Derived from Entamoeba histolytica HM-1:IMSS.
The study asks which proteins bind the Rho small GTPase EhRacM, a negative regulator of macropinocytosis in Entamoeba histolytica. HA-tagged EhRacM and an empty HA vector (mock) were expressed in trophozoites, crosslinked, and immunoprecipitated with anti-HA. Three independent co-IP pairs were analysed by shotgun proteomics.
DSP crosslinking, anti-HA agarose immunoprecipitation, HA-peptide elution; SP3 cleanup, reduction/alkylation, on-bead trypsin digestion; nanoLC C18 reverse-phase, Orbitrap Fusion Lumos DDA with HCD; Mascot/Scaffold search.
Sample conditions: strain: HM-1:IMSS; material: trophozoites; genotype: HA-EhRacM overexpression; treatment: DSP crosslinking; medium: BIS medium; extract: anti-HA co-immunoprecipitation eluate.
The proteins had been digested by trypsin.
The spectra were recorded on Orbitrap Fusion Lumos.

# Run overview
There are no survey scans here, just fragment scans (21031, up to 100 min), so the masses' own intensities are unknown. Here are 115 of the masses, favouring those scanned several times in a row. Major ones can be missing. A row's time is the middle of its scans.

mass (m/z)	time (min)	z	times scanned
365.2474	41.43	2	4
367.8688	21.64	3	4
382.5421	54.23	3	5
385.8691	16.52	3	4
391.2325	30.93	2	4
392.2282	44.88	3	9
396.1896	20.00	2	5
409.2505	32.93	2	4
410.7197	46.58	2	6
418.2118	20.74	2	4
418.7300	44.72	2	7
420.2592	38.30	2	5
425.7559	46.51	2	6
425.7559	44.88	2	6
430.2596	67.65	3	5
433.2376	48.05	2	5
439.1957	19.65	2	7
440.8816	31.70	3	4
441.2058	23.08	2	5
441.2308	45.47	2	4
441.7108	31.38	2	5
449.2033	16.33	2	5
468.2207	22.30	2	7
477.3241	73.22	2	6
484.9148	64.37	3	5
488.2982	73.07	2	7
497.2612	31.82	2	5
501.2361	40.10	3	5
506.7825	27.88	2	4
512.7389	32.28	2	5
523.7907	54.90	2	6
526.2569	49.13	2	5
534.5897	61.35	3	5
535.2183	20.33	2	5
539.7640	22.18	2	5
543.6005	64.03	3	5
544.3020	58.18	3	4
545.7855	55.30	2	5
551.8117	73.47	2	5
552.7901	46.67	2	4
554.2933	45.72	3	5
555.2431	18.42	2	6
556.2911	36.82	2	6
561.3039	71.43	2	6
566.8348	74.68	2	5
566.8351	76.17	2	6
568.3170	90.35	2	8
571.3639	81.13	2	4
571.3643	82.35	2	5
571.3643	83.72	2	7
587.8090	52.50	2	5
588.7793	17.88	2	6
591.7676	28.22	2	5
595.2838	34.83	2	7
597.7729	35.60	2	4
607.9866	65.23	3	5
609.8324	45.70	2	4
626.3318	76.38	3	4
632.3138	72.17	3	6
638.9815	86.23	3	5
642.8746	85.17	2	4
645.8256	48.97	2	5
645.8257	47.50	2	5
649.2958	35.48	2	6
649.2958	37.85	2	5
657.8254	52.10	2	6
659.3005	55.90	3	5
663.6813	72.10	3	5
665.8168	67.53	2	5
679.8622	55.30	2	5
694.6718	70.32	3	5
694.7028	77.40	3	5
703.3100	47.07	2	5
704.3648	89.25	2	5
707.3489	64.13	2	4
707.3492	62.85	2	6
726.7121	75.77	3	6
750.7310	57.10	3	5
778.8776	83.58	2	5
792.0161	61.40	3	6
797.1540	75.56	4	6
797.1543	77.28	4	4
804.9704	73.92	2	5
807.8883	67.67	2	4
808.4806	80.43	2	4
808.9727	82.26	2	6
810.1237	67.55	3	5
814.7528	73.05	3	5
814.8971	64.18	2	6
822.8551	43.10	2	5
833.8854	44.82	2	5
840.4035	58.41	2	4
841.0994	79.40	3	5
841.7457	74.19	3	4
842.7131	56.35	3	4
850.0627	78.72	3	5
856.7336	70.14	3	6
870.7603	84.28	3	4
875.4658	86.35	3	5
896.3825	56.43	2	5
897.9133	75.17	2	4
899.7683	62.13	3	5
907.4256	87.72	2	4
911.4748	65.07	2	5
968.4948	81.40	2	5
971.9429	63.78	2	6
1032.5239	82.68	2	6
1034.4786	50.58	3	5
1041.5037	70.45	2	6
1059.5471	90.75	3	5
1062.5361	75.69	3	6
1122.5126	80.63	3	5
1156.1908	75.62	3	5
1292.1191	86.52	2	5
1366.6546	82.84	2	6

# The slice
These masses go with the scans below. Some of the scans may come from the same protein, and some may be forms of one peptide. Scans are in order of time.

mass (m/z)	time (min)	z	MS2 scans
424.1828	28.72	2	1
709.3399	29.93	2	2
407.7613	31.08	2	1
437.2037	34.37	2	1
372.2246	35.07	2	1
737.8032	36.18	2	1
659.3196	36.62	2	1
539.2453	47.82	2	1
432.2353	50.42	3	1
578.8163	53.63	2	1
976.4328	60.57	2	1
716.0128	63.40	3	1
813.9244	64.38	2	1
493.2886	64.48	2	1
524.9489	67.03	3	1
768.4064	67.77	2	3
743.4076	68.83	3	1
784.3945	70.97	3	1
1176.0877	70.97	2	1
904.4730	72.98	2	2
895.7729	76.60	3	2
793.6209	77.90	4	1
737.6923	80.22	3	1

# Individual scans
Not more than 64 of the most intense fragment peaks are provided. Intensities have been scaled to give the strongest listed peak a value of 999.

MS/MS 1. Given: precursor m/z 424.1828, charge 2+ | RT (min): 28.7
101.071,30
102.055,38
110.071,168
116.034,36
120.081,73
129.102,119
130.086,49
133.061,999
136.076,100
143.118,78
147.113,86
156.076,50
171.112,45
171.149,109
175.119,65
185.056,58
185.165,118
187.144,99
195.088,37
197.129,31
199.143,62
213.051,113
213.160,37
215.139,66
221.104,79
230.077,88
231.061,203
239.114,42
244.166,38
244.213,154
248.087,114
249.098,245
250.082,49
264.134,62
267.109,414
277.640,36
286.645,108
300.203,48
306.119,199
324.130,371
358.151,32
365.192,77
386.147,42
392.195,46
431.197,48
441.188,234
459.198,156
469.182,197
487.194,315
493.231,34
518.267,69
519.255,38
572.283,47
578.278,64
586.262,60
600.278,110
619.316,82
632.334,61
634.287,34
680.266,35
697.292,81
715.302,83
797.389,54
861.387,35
Peak identities: {"133.061": "y1+ +N", "248.087": "y2+ +D", "267.109": "b2+ +EH", "324.130": "b3+ +G", "487.194": "b4+ +Y", "600.278": "b5+ +L", "715.302": "b6+ +D", "116.034": "y1-NH3+", "230.077": "y2-H2O+", "231.061": "y2-NH3+", "249.098": "b2-H2O+", "306.119": "b3-H2O+", "469.182": "b4-H2O+", "697.292": "b6-H2O+", "102.055": "a1+", "239.114": "a2+", "459.198": "a4+", "572.283": "a5+", "195.088": "int. HG", "358.151": "int. HGY", "110.071": "immonium H", "136.076": "immonium Y"}
Proposed sequence: EHGYLDN
Reliability: very likely
Also possible: none found

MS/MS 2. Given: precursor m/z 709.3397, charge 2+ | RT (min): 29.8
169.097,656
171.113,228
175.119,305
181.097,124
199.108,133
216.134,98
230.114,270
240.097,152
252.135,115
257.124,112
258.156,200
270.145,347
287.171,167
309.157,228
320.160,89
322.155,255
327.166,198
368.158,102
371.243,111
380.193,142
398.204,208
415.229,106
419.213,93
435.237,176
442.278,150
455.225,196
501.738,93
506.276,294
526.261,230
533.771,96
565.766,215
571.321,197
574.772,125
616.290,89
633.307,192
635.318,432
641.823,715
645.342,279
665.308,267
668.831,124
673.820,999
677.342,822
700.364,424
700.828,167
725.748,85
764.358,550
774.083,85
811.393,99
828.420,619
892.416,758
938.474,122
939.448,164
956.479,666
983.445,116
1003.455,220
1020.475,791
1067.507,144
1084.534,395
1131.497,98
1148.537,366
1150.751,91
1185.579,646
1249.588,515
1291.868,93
Peak identities: {"175.119": "y1+ +R", "322.155": "y2+ +M(ox)", "435.237": "y3+ +I", "506.276": "y4+ +A", "635.318": "y5+ +E", "764.358": "y6+ +E", "892.416": "y7+ +Q", "1020.475": "y8+ +Q", "1148.537": "y9+ +Q", "574.772": "y9++", "1249.588": "y10+ +T", "673.820": "y11++ +P", "169.097": "b2+ +AP", "270.145": "b3+ +T", "398.204": "b4+ +Q", "526.261": "b5+ +Q", "983.445": "b9+", "258.156": "y2-CH4SO+", "371.243": "y3-CH4SO+", "442.278": "y4-CH4SO+", "571.321": "y5-CH4SO+", "700.364": "y6-CH4SO+", "828.420": "y7-CH4SO+", "956.479": "y8-CH4SO+", "1003.455": "y8-NH3+", "501.738": "y8-H2O++", "1084.534": "y9-CH4SO+", "565.766": "y9-H2O++", "1185.579": "y10-CH4SO+", "616.290": "y10-H2O++", "641.823": "y11-CH4SO++", "665.308": "y11-NH3++", "252.135": "b3-H2O+", "380.193": "b4-H2O+", "677.342": "precursor-CH4SO++", "700.828": "precursor-NH3++", "171.113": "int. PT-CO", "181.097": "int. PT-H2O", "199.108": "int. PT", "230.114": "int. TQ", "257.124": "int. QQ", "309.157": "int. PTQ-H2O", "327.166": "int. PTQ", "455.225": "int. PTQQ"}
Proposed sequence: APTQQQEEAIM(ox)R
Reliability: near certain
Also possible: none found

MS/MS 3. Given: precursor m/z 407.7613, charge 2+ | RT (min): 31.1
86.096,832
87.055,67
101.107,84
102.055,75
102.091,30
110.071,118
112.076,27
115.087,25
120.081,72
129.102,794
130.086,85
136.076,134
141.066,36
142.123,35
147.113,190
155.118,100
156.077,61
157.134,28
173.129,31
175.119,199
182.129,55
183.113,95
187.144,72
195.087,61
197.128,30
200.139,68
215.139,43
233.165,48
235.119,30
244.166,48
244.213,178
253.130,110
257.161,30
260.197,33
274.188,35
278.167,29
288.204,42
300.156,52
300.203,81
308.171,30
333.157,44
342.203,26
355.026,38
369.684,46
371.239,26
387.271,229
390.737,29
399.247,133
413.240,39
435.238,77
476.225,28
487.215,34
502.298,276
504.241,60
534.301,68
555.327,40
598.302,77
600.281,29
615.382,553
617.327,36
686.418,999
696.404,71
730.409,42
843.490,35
Peak identities: {"175.119": "y1+ +R", "274.188": "y2+ +V", "387.271": "y3+ +I", "502.298": "y4+ +D", "615.382": "y5+ +I", "686.418": "y6+ +A", "200.139": "b2+ +KA", "257.161": "y2-NH3+", "182.129": "b2-H2O+", "183.113": "b2-NH3+", "101.107": "a1+", "399.247": "precursor-NH3++", "300.156": "int. AID", "342.203": "int. IDI", "413.240": "int. AIDI", "86.096": "immonium L/I"}
Proposed sequence: KAIDIVR
Reliability: near certain
Also possible: none found

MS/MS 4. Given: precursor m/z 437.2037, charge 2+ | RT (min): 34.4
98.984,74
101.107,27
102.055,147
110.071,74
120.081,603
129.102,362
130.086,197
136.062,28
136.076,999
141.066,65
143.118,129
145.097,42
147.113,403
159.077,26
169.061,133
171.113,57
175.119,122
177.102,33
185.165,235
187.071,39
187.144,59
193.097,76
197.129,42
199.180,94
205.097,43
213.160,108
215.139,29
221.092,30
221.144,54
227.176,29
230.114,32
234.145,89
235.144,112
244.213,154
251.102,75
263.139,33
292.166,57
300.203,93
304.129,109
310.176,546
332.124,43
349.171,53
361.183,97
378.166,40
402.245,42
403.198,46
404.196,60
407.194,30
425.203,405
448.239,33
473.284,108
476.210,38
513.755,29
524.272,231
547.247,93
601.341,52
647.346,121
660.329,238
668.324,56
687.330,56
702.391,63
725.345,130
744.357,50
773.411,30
Peak identities: {"147.113": "y1+ +K", "310.176": "y2+ +Y", "425.203": "y3+ +D", "524.272": "y4+ +V", "687.330": "y5+ +Y", "744.357": "y6+ +G", "187.071": "b2+ +EG", "129.102": "y1-H2O+", "130.086": "y1-NH3+", "292.166": "y2-H2O+", "407.194": "y3-H2O+", "169.061": "b2-H2O+", "332.124": "b3-H2O+", "102.055": "a1+", "159.077": "a2+", "193.097": "int. GY-CO", "221.092": "int. GY", "235.144": "int. YV-CO", "263.139": "int. YV", "378.166": "int. YVD", "101.107": "immonium K", "136.076": "immonium Y"}
Proposed sequence: EGYVDYK
Reliability: near certain
Also possible: none found

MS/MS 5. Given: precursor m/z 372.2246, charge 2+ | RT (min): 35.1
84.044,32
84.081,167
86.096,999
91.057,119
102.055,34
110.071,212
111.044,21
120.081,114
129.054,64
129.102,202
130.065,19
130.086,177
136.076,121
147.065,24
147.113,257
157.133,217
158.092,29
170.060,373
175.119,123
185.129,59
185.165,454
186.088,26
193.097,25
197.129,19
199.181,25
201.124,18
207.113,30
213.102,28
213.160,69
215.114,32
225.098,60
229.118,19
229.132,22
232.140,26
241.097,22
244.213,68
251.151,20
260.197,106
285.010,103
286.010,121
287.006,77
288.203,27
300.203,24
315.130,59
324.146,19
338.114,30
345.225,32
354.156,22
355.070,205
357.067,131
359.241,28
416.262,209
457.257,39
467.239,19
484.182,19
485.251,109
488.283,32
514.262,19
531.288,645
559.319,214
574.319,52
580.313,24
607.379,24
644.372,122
Peak identities: {"175.119": "y1+ +R", "232.140": "y2+ +G", "345.225": "y3+ +I", "416.262": "y4+ +A", "531.288": "y5+ +D", "644.372": "y6+ +I", "213.160": "b2+ +VI", "158.092": "y1-NH3+", "215.114": "y2-NH3+", "514.262": "y5-NH3+", "185.165": "a2+", "157.133": "int. AI-CO", "185.129": "int. AI", "201.124": "int. ID-CO", "229.118": "int. ID", "86.096": "immonium L/I"}
Proposed sequence: VIDAIGR
Reliability: near certain
Also possible: none found

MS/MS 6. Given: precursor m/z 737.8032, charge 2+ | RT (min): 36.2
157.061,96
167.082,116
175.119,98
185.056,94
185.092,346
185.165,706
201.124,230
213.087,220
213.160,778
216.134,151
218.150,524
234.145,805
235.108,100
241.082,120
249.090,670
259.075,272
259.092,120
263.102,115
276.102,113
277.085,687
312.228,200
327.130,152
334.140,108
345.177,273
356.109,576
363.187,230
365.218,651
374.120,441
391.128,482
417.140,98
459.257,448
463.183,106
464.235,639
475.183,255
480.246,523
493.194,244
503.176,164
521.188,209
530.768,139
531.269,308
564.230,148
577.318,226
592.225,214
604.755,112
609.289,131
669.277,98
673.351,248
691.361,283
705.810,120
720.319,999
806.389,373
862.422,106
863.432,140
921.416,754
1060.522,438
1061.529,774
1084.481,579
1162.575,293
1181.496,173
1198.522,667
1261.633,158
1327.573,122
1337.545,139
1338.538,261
Peak identities: {"234.145": "y2+ +SK", "363.187": "y3+ +E", "464.235": "y4+ +T", "577.318": "y5+ +L", "691.361": "y6+ +N", "806.389": "y7+ +D", "921.416": "y8+ +D", "1084.481": "y9+ +Y", "1198.522": "y10+ +N", "1327.573": "y11+ +E", "277.085": "b2+ +M(ox)E", "391.128": "b3+ +N", "216.134": "y2-H2O+", "345.177": "y3-H2O+", "673.351": "y6-H2O+", "1181.496": "y10-NH3+", "213.087": "b2-CH4SO+", "259.075": "b2-H2O+", "327.130": "b3-CH4SO+", "249.090": "a2+", "705.810": "precursor-CH4SO++"}
Proposed sequence: M(ox)ENYDDNLTESK
Reliability: near certain
Also possible: none found

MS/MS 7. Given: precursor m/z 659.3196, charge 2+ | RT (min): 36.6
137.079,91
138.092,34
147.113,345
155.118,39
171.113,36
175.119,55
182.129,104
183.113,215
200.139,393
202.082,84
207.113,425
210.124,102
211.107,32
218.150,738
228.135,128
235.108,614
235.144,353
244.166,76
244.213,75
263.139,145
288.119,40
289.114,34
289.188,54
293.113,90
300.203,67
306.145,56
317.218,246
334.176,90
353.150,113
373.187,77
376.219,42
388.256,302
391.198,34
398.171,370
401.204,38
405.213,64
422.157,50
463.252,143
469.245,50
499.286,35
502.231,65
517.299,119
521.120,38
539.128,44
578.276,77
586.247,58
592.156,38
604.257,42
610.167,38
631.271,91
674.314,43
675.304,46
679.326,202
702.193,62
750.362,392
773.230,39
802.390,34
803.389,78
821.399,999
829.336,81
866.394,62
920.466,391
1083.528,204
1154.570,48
Peak identities: {"147.113": "y1+ +K", "218.150": "y2+ +A", "289.188": "y3+ +A", "376.219": "y4+ +S", "463.252": "y5+ +S", "578.276": "y6+ +D", "679.326": "y7+ +T", "750.362": "y8+ +A", "821.399": "y9+ +A", "920.466": "y10+ +V", "1083.528": "y11+ +Y", "1154.570": "y12+ +A", "235.108": "b2+ +YA", "398.171": "b3+ +Y", "200.139": "y2-H2O+", "803.389": "y9-H2O+", "207.113": "a2+", "171.113": "int. VA", "235.144": "int. YV-CO", "263.139": "int. YV", "288.119": "int. ATD", "334.176": "int. AYV", "405.213": "int. AYVA"}
Proposed sequence: YAYVAATDSSAAK
Reliability: near certain
Also possible: none found

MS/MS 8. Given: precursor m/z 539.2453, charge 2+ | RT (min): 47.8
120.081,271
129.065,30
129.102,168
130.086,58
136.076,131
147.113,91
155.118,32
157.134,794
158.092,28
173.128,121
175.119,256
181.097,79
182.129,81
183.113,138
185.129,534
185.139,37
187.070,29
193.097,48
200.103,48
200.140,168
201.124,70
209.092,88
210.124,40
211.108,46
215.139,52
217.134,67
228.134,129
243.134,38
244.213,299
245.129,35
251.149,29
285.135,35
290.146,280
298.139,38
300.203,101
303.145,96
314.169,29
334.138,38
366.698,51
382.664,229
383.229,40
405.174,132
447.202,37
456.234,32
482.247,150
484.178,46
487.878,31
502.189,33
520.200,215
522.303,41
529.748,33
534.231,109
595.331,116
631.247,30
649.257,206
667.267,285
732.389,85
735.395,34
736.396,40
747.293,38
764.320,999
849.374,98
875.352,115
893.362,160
Peak identities: {"175.119": "y1+ +R", "290.146": "y2+ +D", "405.174": "y3+ +D", "520.200": "y4+ +D", "667.267": "y5+ +F", "334.138": "y5++", "764.320": "y6+ +P", "382.664": "y6++", "893.362": "y7+ +E", "185.129": "b2+ +AL", "314.169": "b3+ +E", "158.092": "y1-NH3+", "502.189": "y4-H2O+", "649.257": "y5-H2O+", "747.293": "y6-NH3+", "875.352": "y7-H2O+", "157.134": "a2+", "215.139": "int. LE-CO", "217.134": "int. PF-CO", "243.134": "int. LE", "245.129": "int. PF", "120.081": "immonium F"}
Proposed sequence: ALEPFDDDR
Reliability: near certain
Also possible: none found

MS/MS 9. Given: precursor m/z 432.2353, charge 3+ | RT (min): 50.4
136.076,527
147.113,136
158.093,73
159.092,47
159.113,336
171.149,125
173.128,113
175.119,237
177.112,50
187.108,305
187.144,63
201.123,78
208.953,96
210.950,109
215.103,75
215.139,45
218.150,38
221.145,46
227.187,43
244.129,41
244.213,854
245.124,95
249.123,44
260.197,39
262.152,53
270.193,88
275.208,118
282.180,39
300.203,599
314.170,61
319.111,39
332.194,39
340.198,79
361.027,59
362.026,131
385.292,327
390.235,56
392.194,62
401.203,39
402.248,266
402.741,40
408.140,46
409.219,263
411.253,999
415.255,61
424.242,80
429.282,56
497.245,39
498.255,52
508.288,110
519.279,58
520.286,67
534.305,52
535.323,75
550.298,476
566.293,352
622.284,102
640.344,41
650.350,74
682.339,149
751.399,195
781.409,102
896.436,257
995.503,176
Peak identities: {"147.113": "y1+ +K", "275.208": "y2+ +K", "390.235": "y3+ +D", "519.279": "y4+ +E", "682.339": "y5+ +Y", "781.409": "y6+ +V", "896.436": "y7+ +D", "995.503": "y8+ +V", "498.255": "y8++", "201.123": "b2+ +LS", "187.108": "y3-NH3++", "282.180": "b3-H2O+", "173.128": "a2+", "314.170": "int. VVD", "401.203": "int. SVVD", "408.140": "int. YED", "136.076": "immonium Y"}
Proposed sequence: LSVVDVYEDKK
Reliability: near certain
Also possible: none found

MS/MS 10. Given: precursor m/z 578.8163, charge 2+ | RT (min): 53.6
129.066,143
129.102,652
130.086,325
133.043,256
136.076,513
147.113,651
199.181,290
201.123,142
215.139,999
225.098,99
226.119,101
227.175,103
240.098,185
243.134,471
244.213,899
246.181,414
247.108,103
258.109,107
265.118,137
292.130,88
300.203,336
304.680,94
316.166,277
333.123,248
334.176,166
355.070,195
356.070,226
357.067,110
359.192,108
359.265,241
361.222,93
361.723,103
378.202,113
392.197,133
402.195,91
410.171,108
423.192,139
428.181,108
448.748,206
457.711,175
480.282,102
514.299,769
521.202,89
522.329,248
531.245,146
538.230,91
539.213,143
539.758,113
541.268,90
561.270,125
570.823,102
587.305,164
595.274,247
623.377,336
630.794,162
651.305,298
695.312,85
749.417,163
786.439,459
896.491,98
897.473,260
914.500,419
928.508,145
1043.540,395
Peak identities: {"147.113": "y1+ +K", "246.181": "y2+ +V", "359.265": "y3+ +L", "522.329": "y4+ +Y", "623.377": "y5+ +T", "786.439": "y6+ +Y", "914.500": "y7+ +Q", "1043.540": "y8+ +E", "243.134": "b2+ +IE", "129.102": "y1-H2O+", "130.086": "y1-NH3+", "896.491": "y7-H2O+", "897.473": "y7-NH3+", "448.748": "y7-H2O++", "215.139": "a2+", "378.202": "int. TYL", "410.171": "int. YTY-H2O", "428.181": "int. YTY", "541.268": "int. YTYL", "136.076": "immonium Y"}
Proposed sequence: IEQYTYLVK
Reliability: near certain
Also possible: none found

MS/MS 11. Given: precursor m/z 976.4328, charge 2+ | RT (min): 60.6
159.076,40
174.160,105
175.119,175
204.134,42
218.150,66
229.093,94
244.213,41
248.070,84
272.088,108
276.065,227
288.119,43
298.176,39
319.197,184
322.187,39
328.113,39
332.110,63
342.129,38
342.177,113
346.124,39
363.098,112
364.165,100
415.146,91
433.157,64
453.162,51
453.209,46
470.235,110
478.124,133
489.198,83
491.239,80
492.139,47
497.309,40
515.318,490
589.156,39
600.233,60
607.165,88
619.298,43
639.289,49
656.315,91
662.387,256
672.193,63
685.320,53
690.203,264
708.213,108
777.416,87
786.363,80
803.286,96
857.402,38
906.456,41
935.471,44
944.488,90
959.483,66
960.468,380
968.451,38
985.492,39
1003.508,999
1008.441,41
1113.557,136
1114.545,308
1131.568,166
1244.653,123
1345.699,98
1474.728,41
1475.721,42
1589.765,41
Peak identities: {"218.150": "y2+ +AK", "319.197": "y3+ +T", "515.318": "y5+ +PV", "662.387": "y6+ +F", "777.416": "y7+ +D", "906.456": "y8+ +E", "1003.508": "y9+ +P", "1131.568": "y10+ +Q", "1244.653": "y11+ +I", "1345.699": "y12+ +T", "1589.765": "y14+ +DE", "276.065": "b2+ +DC(cam)", "363.098": "b3+ +S", "478.124": "b4+ +D", "607.165": "b5+ +E", "708.213": "b6+ +T", "497.309": "y5-H2O+", "985.492": "y9-H2O+", "1113.557": "y10-H2O+", "1114.545": "y10-NH3+", "589.156": "b5-H2O+", "690.203": "b6-H2O+", "803.286": "b7-H2O+", "248.070": "a2+", "298.176": "int. PVT", "328.113": "int. DET-H2O", "332.110": "int. SDE", "342.129": "int. PED", "346.124": "int. DET", "433.157": "int. SDET", "489.198": "int. PEDF", "492.139": "int. C(cam)SDE", "685.320": "int. PEDFPV"}
Proposed sequence: DC(cam)SDETIQPEDFPVTAK
Reliability: near certain
Also possible: none found

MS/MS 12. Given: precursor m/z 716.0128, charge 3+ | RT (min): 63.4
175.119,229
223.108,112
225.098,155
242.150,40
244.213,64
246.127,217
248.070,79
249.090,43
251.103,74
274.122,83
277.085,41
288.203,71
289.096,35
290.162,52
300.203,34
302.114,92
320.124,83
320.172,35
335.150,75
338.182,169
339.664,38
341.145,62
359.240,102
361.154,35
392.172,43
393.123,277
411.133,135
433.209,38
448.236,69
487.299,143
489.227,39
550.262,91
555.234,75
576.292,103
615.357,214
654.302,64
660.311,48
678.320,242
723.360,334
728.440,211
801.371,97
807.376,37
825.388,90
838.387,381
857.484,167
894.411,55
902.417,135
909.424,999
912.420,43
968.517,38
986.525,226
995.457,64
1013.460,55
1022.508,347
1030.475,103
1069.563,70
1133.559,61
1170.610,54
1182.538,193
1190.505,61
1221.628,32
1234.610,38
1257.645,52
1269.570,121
Peak identities: {"175.119": "y1+ +R", "288.203": "y2+ +L", "359.240": "y3+ +A", "487.299": "y4+ +Q", "615.357": "y5+ +Q", "728.440": "y6+ +L", "857.484": "y7+ +E", "986.525": "y8+ +E", "1133.559": "y9+ +M(ox)", "1234.610": "y10+ +T", "225.098": "b2+ +HS", "338.182": "b3+ +I", "550.262": "b5+ +PD", "678.320": "b6+ +Q", "339.664": "b6++", "825.388": "b7+ +F", "912.420": "b8+ +S", "1013.460": "b9+ +T", "968.517": "y8-H2O+", "1069.563": "y9-CH4SO+", "1170.610": "y10-CH4SO+", "1257.645": "y11-CH4SO+", "320.172": "b3-H2O+", "660.311": "b6-H2O+", "807.376": "b7-H2O+", "995.457": "b9-H2O+", "341.145": "int. PDQ"}
Proposed sequence: HSIPDQFSTM(ox)EELQQALR
Reliability: near certain
Also possible: none found
Probable co-eluting peptide: YSC(cam)IADFQLC(cam)R [z=2] - b2+ 251.103, y2+ 335.150, b3+ 411.133, y3+ 448.236, y4+ 576.292, y5+ 723.360, y6+ 838.387, y7+ 909.424, y8+ 1022.508, y9+ 1182.538, y10+ 1269.570

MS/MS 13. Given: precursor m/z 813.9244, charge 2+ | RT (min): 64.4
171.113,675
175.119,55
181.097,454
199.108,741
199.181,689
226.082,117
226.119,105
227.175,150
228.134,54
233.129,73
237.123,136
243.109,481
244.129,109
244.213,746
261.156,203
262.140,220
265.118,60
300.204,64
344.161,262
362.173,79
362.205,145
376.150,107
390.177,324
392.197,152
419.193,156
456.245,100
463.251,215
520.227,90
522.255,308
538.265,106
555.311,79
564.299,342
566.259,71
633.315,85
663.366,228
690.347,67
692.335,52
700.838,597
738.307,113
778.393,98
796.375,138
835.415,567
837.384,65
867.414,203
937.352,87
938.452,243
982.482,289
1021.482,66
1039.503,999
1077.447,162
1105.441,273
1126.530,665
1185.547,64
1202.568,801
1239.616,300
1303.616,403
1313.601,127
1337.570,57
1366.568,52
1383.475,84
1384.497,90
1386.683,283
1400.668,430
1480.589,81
Peak identities: {"261.156": "y2+ +NK", "362.205": "y3+ +T", "463.251": "y4+ +T", "564.299": "y5+ +T", "663.366": "y6+ +V", "778.393": "y7+ +D", "835.415": "y8+ +G", "982.482": "y9+ +F", "1039.503": "y10+ +G", "1202.568": "y11+ +Y", "1303.616": "y12+ +T", "1400.668": "y13+ +P", "700.838": "y13++", "227.175": "b2+ +LI", "244.129": "y2-NH3+", "1185.547": "y11-NH3+", "199.181": "a2+", "171.113": "int. PT-CO", "181.097": "int. PT-H2O", "199.108": "int. PT", "237.123": "int. TY-CO", "265.118": "int. TY", "344.161": "int. PTY-H2O", "362.173": "int. PTY", "419.193": "int. PTYG", "566.259": "int. PTYGF"}
Proposed sequence: LIPTYGFGDVTTTNK
Reliability: near certain
Also possible: none found
Probable co-eluting peptide: NQFISTAAYLGQC(cam)R [z=2] - y1+ 175.119, b2+ 243.109, b3+ 390.177, y4+ 520.227, y5+ 633.315, y6+ 796.375, y7+ 867.414, y8+ 938.452, y10+ 1126.530, y11+ 1239.616, y12+ 1386.683

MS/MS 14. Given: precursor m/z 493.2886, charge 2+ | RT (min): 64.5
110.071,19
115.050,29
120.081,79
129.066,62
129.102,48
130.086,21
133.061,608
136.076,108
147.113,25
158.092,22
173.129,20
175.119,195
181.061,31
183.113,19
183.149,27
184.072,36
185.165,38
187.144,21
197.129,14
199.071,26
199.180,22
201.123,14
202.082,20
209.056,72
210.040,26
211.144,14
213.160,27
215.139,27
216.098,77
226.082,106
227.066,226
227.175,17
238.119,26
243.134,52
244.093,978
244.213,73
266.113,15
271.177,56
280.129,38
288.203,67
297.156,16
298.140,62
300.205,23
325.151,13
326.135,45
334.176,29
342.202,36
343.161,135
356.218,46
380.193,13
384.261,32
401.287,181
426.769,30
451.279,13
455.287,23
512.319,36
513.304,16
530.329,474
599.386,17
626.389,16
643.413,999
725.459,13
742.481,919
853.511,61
Peak identities: {"175.119": "y1+ +R", "288.203": "y2+ +L", "401.287": "y3+ +L", "530.329": "y4+ +E", "643.413": "y5+ +I", "742.481": "y6+ +V", "244.093": "b2+ +DQ", "343.161": "b3+ +V", "158.092": "y1-NH3+", "271.177": "y2-NH3+", "384.261": "y3-NH3+", "512.319": "y4-H2O+", "513.304": "y4-NH3+", "626.389": "y5-NH3+", "725.459": "y6-NH3+", "853.511": "y7-NH3+", "426.769": "y7-H2O++", "226.082": "b2-H2O+", "227.066": "b2-NH3+", "325.151": "b3-H2O+", "326.135": "b3-NH3+", "216.098": "a2+", "185.165": "int. VI-CO", "199.180": "int. LL-CO", "213.160": "int. VI", "215.139": "int. IE-CO", "227.175": "int. LL", "243.134": "int. IE", "342.202": "int. VIE", "356.218": "int. IEL", "455.287": "int. VIEL"}
Proposed sequence: DQVIELLR
Reliability: near certain
Also possible: none found

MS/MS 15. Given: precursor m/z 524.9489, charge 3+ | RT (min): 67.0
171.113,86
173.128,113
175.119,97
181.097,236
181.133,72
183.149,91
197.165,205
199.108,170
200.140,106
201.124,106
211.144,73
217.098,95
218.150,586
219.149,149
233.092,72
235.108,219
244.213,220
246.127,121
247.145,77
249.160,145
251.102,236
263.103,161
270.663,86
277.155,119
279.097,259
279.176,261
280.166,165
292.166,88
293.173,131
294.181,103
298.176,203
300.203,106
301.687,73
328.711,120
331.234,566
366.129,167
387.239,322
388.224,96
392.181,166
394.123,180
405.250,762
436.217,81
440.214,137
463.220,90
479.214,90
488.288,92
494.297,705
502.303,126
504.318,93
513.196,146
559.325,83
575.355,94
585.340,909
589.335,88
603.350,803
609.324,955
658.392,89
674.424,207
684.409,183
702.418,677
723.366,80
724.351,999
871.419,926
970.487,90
Peak identities: no assignments
Proposed sequence: unidentified

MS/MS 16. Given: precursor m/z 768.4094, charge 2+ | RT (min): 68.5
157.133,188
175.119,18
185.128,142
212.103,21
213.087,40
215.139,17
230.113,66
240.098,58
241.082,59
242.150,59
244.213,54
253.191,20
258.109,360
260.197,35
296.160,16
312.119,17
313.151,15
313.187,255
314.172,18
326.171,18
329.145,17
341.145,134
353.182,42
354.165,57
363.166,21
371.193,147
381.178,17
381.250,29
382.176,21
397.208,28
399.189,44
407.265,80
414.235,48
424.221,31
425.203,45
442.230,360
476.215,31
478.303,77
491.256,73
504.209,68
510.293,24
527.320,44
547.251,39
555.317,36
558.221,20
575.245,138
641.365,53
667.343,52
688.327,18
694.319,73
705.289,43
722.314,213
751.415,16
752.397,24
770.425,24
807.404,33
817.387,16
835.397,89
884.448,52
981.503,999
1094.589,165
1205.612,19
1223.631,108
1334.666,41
Peak identities: {"260.197": "y2+ +IK", "407.265": "y3+ +F", "478.303": "y4+ +A", "641.365": "y5+ +Y", "884.448": "y7+ +DQ", "981.503": "y8+ +P", "491.256": "y8++", "1094.589": "y9+ +I", "1223.631": "y10+ +E", "185.128": "b2+ +AL", "313.187": "b3+ +Q", "442.230": "b4+ +E", "555.317": "b5+ +I", "752.397": "y6-NH3+", "1205.612": "y10-H2O+", "1334.666": "y11-NH3+", "667.343": "y11-H2O++", "296.160": "b3-NH3+", "424.221": "b4-H2O+", "425.203": "b4-NH3+", "157.133": "a2+", "414.235": "a4+", "527.320": "a5+", "213.087": "int. PD", "230.113": "int. QE-CO", "240.098": "int. QE-H2O", "242.150": "int. LQ", "258.109": "int. QE", "326.171": "int. IPD", "341.145": "int. PDQ", "353.182": "int. LQE-H2O", "363.166": "int. QYA", "371.193": "int. LQE", "382.176": "int. YAF", "504.209": "int. PDQY", "575.245": "int. PDQYA", "722.314": "int. PDQYAF"}
Proposed sequence: ALQEIPDQYAFIK
Reliability: near certain
Also possible: none found

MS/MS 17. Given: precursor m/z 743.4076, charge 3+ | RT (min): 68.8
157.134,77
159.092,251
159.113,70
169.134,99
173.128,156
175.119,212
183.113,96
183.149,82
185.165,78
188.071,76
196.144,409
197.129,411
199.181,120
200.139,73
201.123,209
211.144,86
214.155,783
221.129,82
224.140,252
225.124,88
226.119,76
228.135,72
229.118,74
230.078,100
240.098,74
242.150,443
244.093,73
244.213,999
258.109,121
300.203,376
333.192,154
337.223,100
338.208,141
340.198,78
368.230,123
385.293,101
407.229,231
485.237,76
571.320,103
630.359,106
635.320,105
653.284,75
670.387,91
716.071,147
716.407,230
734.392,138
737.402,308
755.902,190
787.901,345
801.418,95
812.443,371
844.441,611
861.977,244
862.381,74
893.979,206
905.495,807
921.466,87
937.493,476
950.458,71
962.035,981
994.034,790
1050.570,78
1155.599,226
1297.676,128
Peak identities: {"175.119": "y1+ +R", "635.320": "y5+", "734.392": "y6+ +V", "950.458": "y8+ +SE", "787.901": "y14++", "844.441": "y15++ +L", "893.979": "y16++ +V", "937.493": "y17++ +S", "994.034": "y18++ +L", "1050.570": "y19++ +I", "242.150": "b2+ +QI", "861.977": "b16++", "571.320": "y5-CH4SO+", "670.387": "y6-CH4SO+", "1297.676": "y12-CH4SO+", "755.902": "y14-CH4SO++", "812.443": "y15-CH4SO++", "905.495": "y17-CH4SO++", "962.035": "y18-CH4SO++", "224.140": "b2-H2O+", "225.124": "b2-NH3+", "337.223": "b3-H2O+", "338.208": "b3-NH3+", "214.155": "a2+", "737.402": "precursor-H2O+++"}
Proposed sequence: QILSVLGRPLSNSEVEAIM(ox)R
Reliability: near certain
Also possible: none found

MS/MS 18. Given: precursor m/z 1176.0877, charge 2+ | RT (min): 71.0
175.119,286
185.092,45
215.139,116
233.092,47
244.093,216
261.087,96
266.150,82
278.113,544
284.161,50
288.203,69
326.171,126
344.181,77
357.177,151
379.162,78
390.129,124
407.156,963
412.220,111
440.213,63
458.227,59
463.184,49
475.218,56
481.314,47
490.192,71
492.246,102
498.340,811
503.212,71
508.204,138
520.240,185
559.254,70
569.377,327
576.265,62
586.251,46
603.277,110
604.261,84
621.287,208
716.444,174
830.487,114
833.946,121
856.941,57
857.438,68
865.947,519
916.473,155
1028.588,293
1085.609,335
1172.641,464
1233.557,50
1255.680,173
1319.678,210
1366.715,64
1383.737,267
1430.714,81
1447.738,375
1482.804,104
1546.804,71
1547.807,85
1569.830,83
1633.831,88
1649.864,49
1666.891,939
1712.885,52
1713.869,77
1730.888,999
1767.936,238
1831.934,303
Peak identities: {"175.119": "y1+ +R", "288.203": "y2+ +I", "498.340": "y4+ +PL", "569.377": "y5+ +A", "716.444": "y6+ +F", "830.487": "y7+ +N", "1028.588": "y9+ +PT", "1085.609": "y10+ +G", "1172.641": "y11+ +S", "1319.678": "y12+ +M(ox)", "1447.738": "y13+ +Q", "1546.804": "y14+ +V", "1633.831": "y15+ +S", "1730.888": "y16+ +P", "865.947": "y16++", "1831.934": "y17+ +T", "916.473": "y17++", "278.113": "b2+ +YN", "407.156": "b3+ +E", "520.240": "b4+ +I", "621.287": "b5+ +T", "481.314": "y4-NH3+", "1255.680": "y12-CH4SO+", "1383.737": "y13-CH4SO+", "1430.714": "y13-NH3+", "1482.804": "y14-CH4SO+", "1569.830": "y15-CH4SO+", "1666.891": "y16-CH4SO+", "1712.885": "y16-H2O+", "1713.869": "y16-NH3+", "833.946": "y16-CH4SO++", "856.941": "y16-H2O++", "857.438": "y16-NH3++", "1767.936": "y17-CH4SO+", "261.087": "b2-NH3+", "390.129": "b3-NH3+", "503.212": "b4-NH3+", "603.277": "b5-H2O+", "604.261": "b5-NH3+", "379.162": "a3+", "492.246": "a4+", "185.092": "int. PS", "215.139": "int. IT", "244.093": "int. NE", "266.150": "int. PSV-H2O", "284.161": "int. PSV", "326.171": "int. EIT-H2O", "344.181": "int. EIT", "357.177": "int. NEI", "412.220": "int. PSVQ", "458.227": "int. NEIT", "559.254": "int. PSVQM(ox)", "1547.807": "y14+ iso1"}
Proposed sequence: YNEITPSVQM(ox)SGPTNFAPLIR
Reliability: near certain
Also possible: none found

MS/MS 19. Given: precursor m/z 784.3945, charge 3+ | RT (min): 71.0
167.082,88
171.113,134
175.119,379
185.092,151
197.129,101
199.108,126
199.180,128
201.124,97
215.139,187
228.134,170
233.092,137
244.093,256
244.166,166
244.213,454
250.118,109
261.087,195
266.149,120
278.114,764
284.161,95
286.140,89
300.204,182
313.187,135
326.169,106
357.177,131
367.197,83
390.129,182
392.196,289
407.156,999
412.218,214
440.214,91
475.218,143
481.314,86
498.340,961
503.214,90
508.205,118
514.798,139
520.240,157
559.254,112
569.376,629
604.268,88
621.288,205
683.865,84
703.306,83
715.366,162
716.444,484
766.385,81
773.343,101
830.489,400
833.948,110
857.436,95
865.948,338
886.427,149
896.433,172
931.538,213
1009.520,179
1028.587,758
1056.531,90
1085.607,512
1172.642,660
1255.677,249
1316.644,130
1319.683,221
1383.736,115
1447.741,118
The same neutral mass as scan 18, at another charge and at about the same time. Recurring here: scan 18's y6+, y7+, y9+, y10+, y11+, y12+, y13+ and y16++.
Peak identities: {"175.119": "y1+ +R", "498.340": "y4+ +PLI", "569.376": "y5+ +A", "716.444": "y6+ +F", "830.489": "y7+ +N", "931.538": "y8+ +T", "1028.587": "y9+ +P", "514.798": "y9++", "1085.607": "y10+ +G", "1172.642": "y11+ +S", "1319.683": "y12+ +M(ox)", "1447.741": "y13+ +Q", "865.948": "y16++ +PSV", "278.114": "b2+ +YN", "407.156": "b3+ +E", "520.240": "b4+ +I", "621.288": "b5+ +T", "481.314": "y4-NH3+", "1255.677": "y12-CH4SO+", "1383.736": "y13-CH4SO+", "715.366": "y13-H2O++", "833.948": "y16-CH4SO++", "857.436": "y16-NH3++", "261.087": "b2-NH3+", "390.129": "b3-NH3+", "503.214": "b4-NH3+", "886.427": "b8-H2O+", "250.118": "a2+", "167.082": "int. PS-H2O", "171.113": "int. TP-CO", "185.092": "int. PS", "197.129": "int. IT-H2O", "199.108": "int. TP", "215.139": "int. IT", "228.134": "int. VQ", "244.093": "int. NE", "266.149": "int. PSV-H2O", "284.161": "int. PSV", "286.140": "int. TPS", "357.177": "int. NEI", "412.218": "int. PSVQ", "559.254": "int. PSVQM(ox)"}
Proposed sequence: YNEITPSVQM(ox)SGPTNFAPLIR
Reliability: near certain
Also possible: none found

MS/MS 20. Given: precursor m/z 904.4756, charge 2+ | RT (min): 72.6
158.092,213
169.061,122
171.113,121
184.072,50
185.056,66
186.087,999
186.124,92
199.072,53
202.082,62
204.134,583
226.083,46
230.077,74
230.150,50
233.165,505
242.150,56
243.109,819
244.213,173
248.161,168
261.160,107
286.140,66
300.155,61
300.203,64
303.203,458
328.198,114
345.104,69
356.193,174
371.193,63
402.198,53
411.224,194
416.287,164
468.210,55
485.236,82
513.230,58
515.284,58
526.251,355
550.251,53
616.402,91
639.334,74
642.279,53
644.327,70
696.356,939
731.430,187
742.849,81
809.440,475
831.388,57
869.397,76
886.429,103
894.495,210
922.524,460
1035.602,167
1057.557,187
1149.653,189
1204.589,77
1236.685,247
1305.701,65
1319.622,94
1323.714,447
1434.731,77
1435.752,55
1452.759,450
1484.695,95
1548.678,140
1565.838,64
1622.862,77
Peak identities: {"248.161": "y2+ +TK", "411.224": "y3+ +Y", "526.251": "y4+ +D", "639.334": "y5+ +I", "696.356": "y6+ +G", "809.440": "y7+ +I", "922.524": "y8+ +L", "1035.602": "y9+ +L", "1149.653": "y10+ +N", "1236.685": "y11+ +S", "1323.714": "y12+ +S", "1452.759": "y13+ +E", "1565.838": "y14+ +L", "1622.862": "y15+ +G", "186.087": "b2+ +NA", "243.109": "b3+ +G", "356.193": "b4+ +L", "485.236": "b5+ +E", "886.429": "b9+", "230.150": "y2-H2O+", "1305.701": "y12-H2O+", "169.061": "b2-NH3+", "226.083": "b3-NH3+", "468.210": "b5-NH3+", "642.279": "b7-NH3+", "869.397": "b9-NH3+", "158.092": "a2+", "328.198": "a4+", "171.113": "int. GL", "184.072": "int. SN-H2O", "202.082": "int. SN", "242.150": "int. AGL", "286.140": "int. GID", "300.155": "int. GLE", "371.193": "int. AGLE", "402.198": "int. SSNL"}
Proposed sequence: NAGLESSNLLIGIDYTK
Reliability: near certain
Also possible: none found

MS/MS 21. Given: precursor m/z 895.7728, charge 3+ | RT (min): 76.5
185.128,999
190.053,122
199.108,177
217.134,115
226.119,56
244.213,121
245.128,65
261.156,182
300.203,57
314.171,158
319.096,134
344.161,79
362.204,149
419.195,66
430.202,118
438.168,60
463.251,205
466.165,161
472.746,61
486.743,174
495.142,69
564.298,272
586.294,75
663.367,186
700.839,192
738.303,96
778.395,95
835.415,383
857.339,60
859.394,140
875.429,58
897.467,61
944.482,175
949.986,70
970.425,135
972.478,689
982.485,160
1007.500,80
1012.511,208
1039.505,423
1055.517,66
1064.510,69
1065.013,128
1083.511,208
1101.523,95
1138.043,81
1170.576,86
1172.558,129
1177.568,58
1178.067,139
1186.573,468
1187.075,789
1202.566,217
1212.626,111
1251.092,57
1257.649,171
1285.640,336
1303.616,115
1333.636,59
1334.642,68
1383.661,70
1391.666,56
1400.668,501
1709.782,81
Relative to scan 13, the neutral mass is about 1058.46 Da heavier. The peaks in common include scan 13's y7+, y8+, y9+, y10+, y11+, y12+, y13+ and y13++. Moved by the same mass: scan 13's b2+ to 1285.640 (b11+ here).
Peak identities: {"261.156": "y2+ +NK", "362.204": "y3+ +T", "463.251": "y4+ +T", "564.298": "y5+ +T", "663.367": "y6+ +V", "778.395": "y7+ +D", "835.415": "y8+ +G", "982.485": "y9+ +F", "1039.505": "y10+ +G", "1202.566": "y11+ +Y", "1303.616": "y12+ +T", "1400.668": "y13+ +P", "700.839": "y13++", "1064.510": "y19++", "1138.043": "y20++ +F", "1186.573": "y21++ +P", "1251.092": "y22++ +E", "185.128": "b2+ +AL", "314.171": "b3+ +E", "1172.558": "b10+", "1285.640": "b11+ +I", "1055.517": "y19-H2O++", "1177.568": "y21-H2O++", "1178.067": "y21-NH3++", "1257.649": "a11+", "199.108": "int. PT", "217.134": "int. PF-CO", "245.128": "int. PF", "419.195": "int. PTYG", "1065.013": "y19++ iso1", "1187.075": "y21++ iso1"}
Proposed sequence: ALEPFDDDRLIPTYGFGDVTTTNK
Reliability: near certain
Also possible: none found

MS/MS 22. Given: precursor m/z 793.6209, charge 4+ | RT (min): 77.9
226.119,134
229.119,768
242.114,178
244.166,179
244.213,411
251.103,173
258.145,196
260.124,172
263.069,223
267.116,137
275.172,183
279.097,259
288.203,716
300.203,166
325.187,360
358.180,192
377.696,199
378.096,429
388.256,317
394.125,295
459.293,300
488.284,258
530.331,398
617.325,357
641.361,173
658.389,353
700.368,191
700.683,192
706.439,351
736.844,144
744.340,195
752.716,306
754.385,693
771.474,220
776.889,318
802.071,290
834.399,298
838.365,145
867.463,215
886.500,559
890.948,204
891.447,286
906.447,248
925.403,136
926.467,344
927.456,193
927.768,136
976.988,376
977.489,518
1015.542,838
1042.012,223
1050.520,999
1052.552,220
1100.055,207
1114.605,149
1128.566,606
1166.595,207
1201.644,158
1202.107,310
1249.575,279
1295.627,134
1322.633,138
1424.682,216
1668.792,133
Peak identities: {"288.203": "y2+ +LR", "488.284": "y4+ +AE", "617.325": "y5+ +E", "754.385": "y6+ +H", "377.696": "y6++", "867.463": "y7+ +I", "1052.552": "y9+ +GQ", "1166.595": "y10+ +N", "1295.627": "y11+ +E", "1424.682": "y12+ +E", "776.889": "y13++ +K", "834.399": "y14++ +D", "890.948": "y15++ +L", "926.467": "y16++ +A", "976.988": "y17++ +T", "1050.520": "y18++ +F", "700.683": "y18+++", "1100.055": "y19++ +V", "1128.566": "y20++ +G", "752.716": "y20+++", "1202.107": "y21++ +F", "229.119": "b2+ +DL", "1042.012": "y18-NH3++", "251.103": "int. YD-CO", "258.145": "int. KE", "263.069": "int. DM(ox)", "279.097": "int. YD", "378.096": "int. DDM(ox)", "394.125": "int. YDD", "891.447": "y15++ iso1", "977.489": "y17++ iso1"}
Proposed sequence: DLYDDM(ox)FGVFTALDKEENGQIHEAELR
Reliability: near certain
Also possible: none found
Probable co-eluting peptide: ITQPIM(ox)TTYDSVEDLQAALQK [z=3] - y2+ 275.172, y3+ 388.256, y4+ 459.293, y5+ 530.331, y6+ 658.389, b6+ 700.368, y7+ 771.474, y8+ 886.500, y9+ 1015.542, y10+ 1114.605, y11+ 1201.644

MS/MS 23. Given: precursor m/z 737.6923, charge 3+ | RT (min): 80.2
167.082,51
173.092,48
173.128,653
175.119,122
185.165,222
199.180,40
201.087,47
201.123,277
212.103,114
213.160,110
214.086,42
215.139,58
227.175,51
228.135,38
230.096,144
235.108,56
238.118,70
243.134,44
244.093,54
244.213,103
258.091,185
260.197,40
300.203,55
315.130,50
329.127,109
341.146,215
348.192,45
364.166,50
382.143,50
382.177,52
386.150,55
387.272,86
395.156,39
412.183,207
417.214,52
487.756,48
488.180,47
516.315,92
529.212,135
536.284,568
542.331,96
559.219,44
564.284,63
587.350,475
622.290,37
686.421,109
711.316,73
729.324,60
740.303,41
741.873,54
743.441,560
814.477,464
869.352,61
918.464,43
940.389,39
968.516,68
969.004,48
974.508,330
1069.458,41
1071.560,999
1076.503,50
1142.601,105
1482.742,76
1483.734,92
Peak identities: {"175.119": "y1+ +R", "387.272": "y3+ +VL", "516.315": "y4+ +E", "587.350": "y5+ +A", "686.421": "y6+ +V", "743.441": "y7+ +G", "814.477": "y8+ +A", "974.508": "y9+ +C(cam)", "487.756": "y9++", "1071.560": "y10+ +P", "536.284": "y10++", "1142.601": "y11+ +A", "1482.742": "y14+ +PNE", "741.873": "y14++", "201.123": "b2+ +SI", "348.192": "b3+ +F", "729.324": "b6+ +SFM(ox)", "1069.458": "b9+ +PNE", "417.214": "b4-H2O+", "564.284": "b5-H2O+", "711.316": "b6-H2O+", "1076.503": "b10-CH4SO+", "173.128": "a2+", "173.092": "int. EA-CO", "185.165": "int. VL-CO", "201.087": "int. EA", "212.103": "int. PN", "213.160": "int. VL", "228.135": "int. AGV", "230.096": "int. PC(cam)-CO", "235.108": "int. FS", "244.093": "int. NE", "258.091": "int. PC(cam)", "315.130": "int. NEA", "329.127": "int. APC(cam)", "341.146": "int. PNE", "364.166": "int. FSF-H2O", "382.143": "int. SFM(ox)", "382.177": "int. FSF", "386.150": "int. PC(cam)AG", "412.183": "int. PNEA", "488.180": "int. M(ox)PNE", "529.212": "int. FSFM(ox)", "1483.734": "y14+ iso1"}
Proposed sequence: SIFSFM(ox)PNEAPC(cam)AGVAEVLR
Reliability: near certain
Also possible: none found

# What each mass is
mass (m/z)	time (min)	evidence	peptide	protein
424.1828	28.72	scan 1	EHGYLDN	Uncharacterized protein (C4M5Y9)
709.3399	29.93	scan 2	APTQQQEEAIM(ox)R	Calcium binding family protein (C4LY16)
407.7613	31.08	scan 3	KAIDIVR	Uncharacterized protein (C4M5Y9)
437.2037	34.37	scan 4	EGYVDYK	Calcium binding family protein (C4LY16)
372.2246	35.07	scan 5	VIDAIGR	Uncharacterized protein (C4M5Y9)
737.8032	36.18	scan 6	M(ox)ENYDDNLTESK	Uncharacterized protein (C4M5Y9)
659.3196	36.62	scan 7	YAYVAATDSSAAK	Transmembrane protein (C4M3L7)
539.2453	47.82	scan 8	ALEPFDDDR	Uncharacterized protein (C4M5Y9)
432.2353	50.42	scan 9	LSVVDVYEDKK	Transmembrane protein (C4M3L7)
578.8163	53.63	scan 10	IEQYTYLVK	Transmembrane protein (C4M3L7)
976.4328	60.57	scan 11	DC(cam)SDETIQPEDFPVTAK	Transmembrane protein (C4M3L7)
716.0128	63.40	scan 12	HSIPDQFSTM(ox)EELQQALR	Uncharacterized protein (C4M5Y9)
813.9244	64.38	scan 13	LIPTYGFGDVTTTNK	Uncharacterized protein (C4M5Y9)
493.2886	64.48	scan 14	DQVIELLR	Calcium binding family protein (C4LY16)
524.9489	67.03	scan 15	no label	-
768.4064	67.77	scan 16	ALQEIPDQYAFIK	Uncharacterized protein (C4M5Y9)
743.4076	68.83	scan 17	QILSVLGRPLSNSEVEAIM(ox)R	Calcium binding family protein (C4LY16)
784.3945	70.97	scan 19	YNEITPSVQM(ox)SGPTNFAPLIR	Uncharacterized protein (C4M5Y9)
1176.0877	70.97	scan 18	YNEITPSVQM(ox)SGPTNFAPLIR	Uncharacterized protein (C4M5Y9)
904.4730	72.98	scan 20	NAGLESSNLLIGIDYTK	Uncharacterized protein (C4M5Y9)
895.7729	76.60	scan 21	ALEPFDDDRLIPTYGFGDVTTTNK	Uncharacterized protein (C4M5Y9)
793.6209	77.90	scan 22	DLYDDM(ox)FGVFTALDKEENGQIHEAELR	Calcium binding family protein (C4LY16)
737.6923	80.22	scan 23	SIFSFM(ox)PNEAPC(cam)AGVAEVLR	Uncharacterized protein (C4M5Y9)

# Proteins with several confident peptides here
- Scans 1, 3, 5, 6, 8, 12, 13, 16, 18, 19, 20, 21 and 23: 12 peptides of Uncharacterized protein (EHI_137110, C4M5Y9). These scans cover residues 22-56, 87-137, 139-166, 215-226 and 254-273 of its 273 residues.
- Scans 2, 4, 14, 17 and 22: 5 peptides of Calcium binding family protein (EHI_177620, C4LY16). These scans cover residues 25-32, 37-48, 74-120 and 127-133 of its 146 residues.
- Scans 7, 9, 10 and 11: 4 peptides of Transmembrane protein (EHI_109990, C4M3L7). These scans cover residues 28-38 and 50-88 of its 236 residues.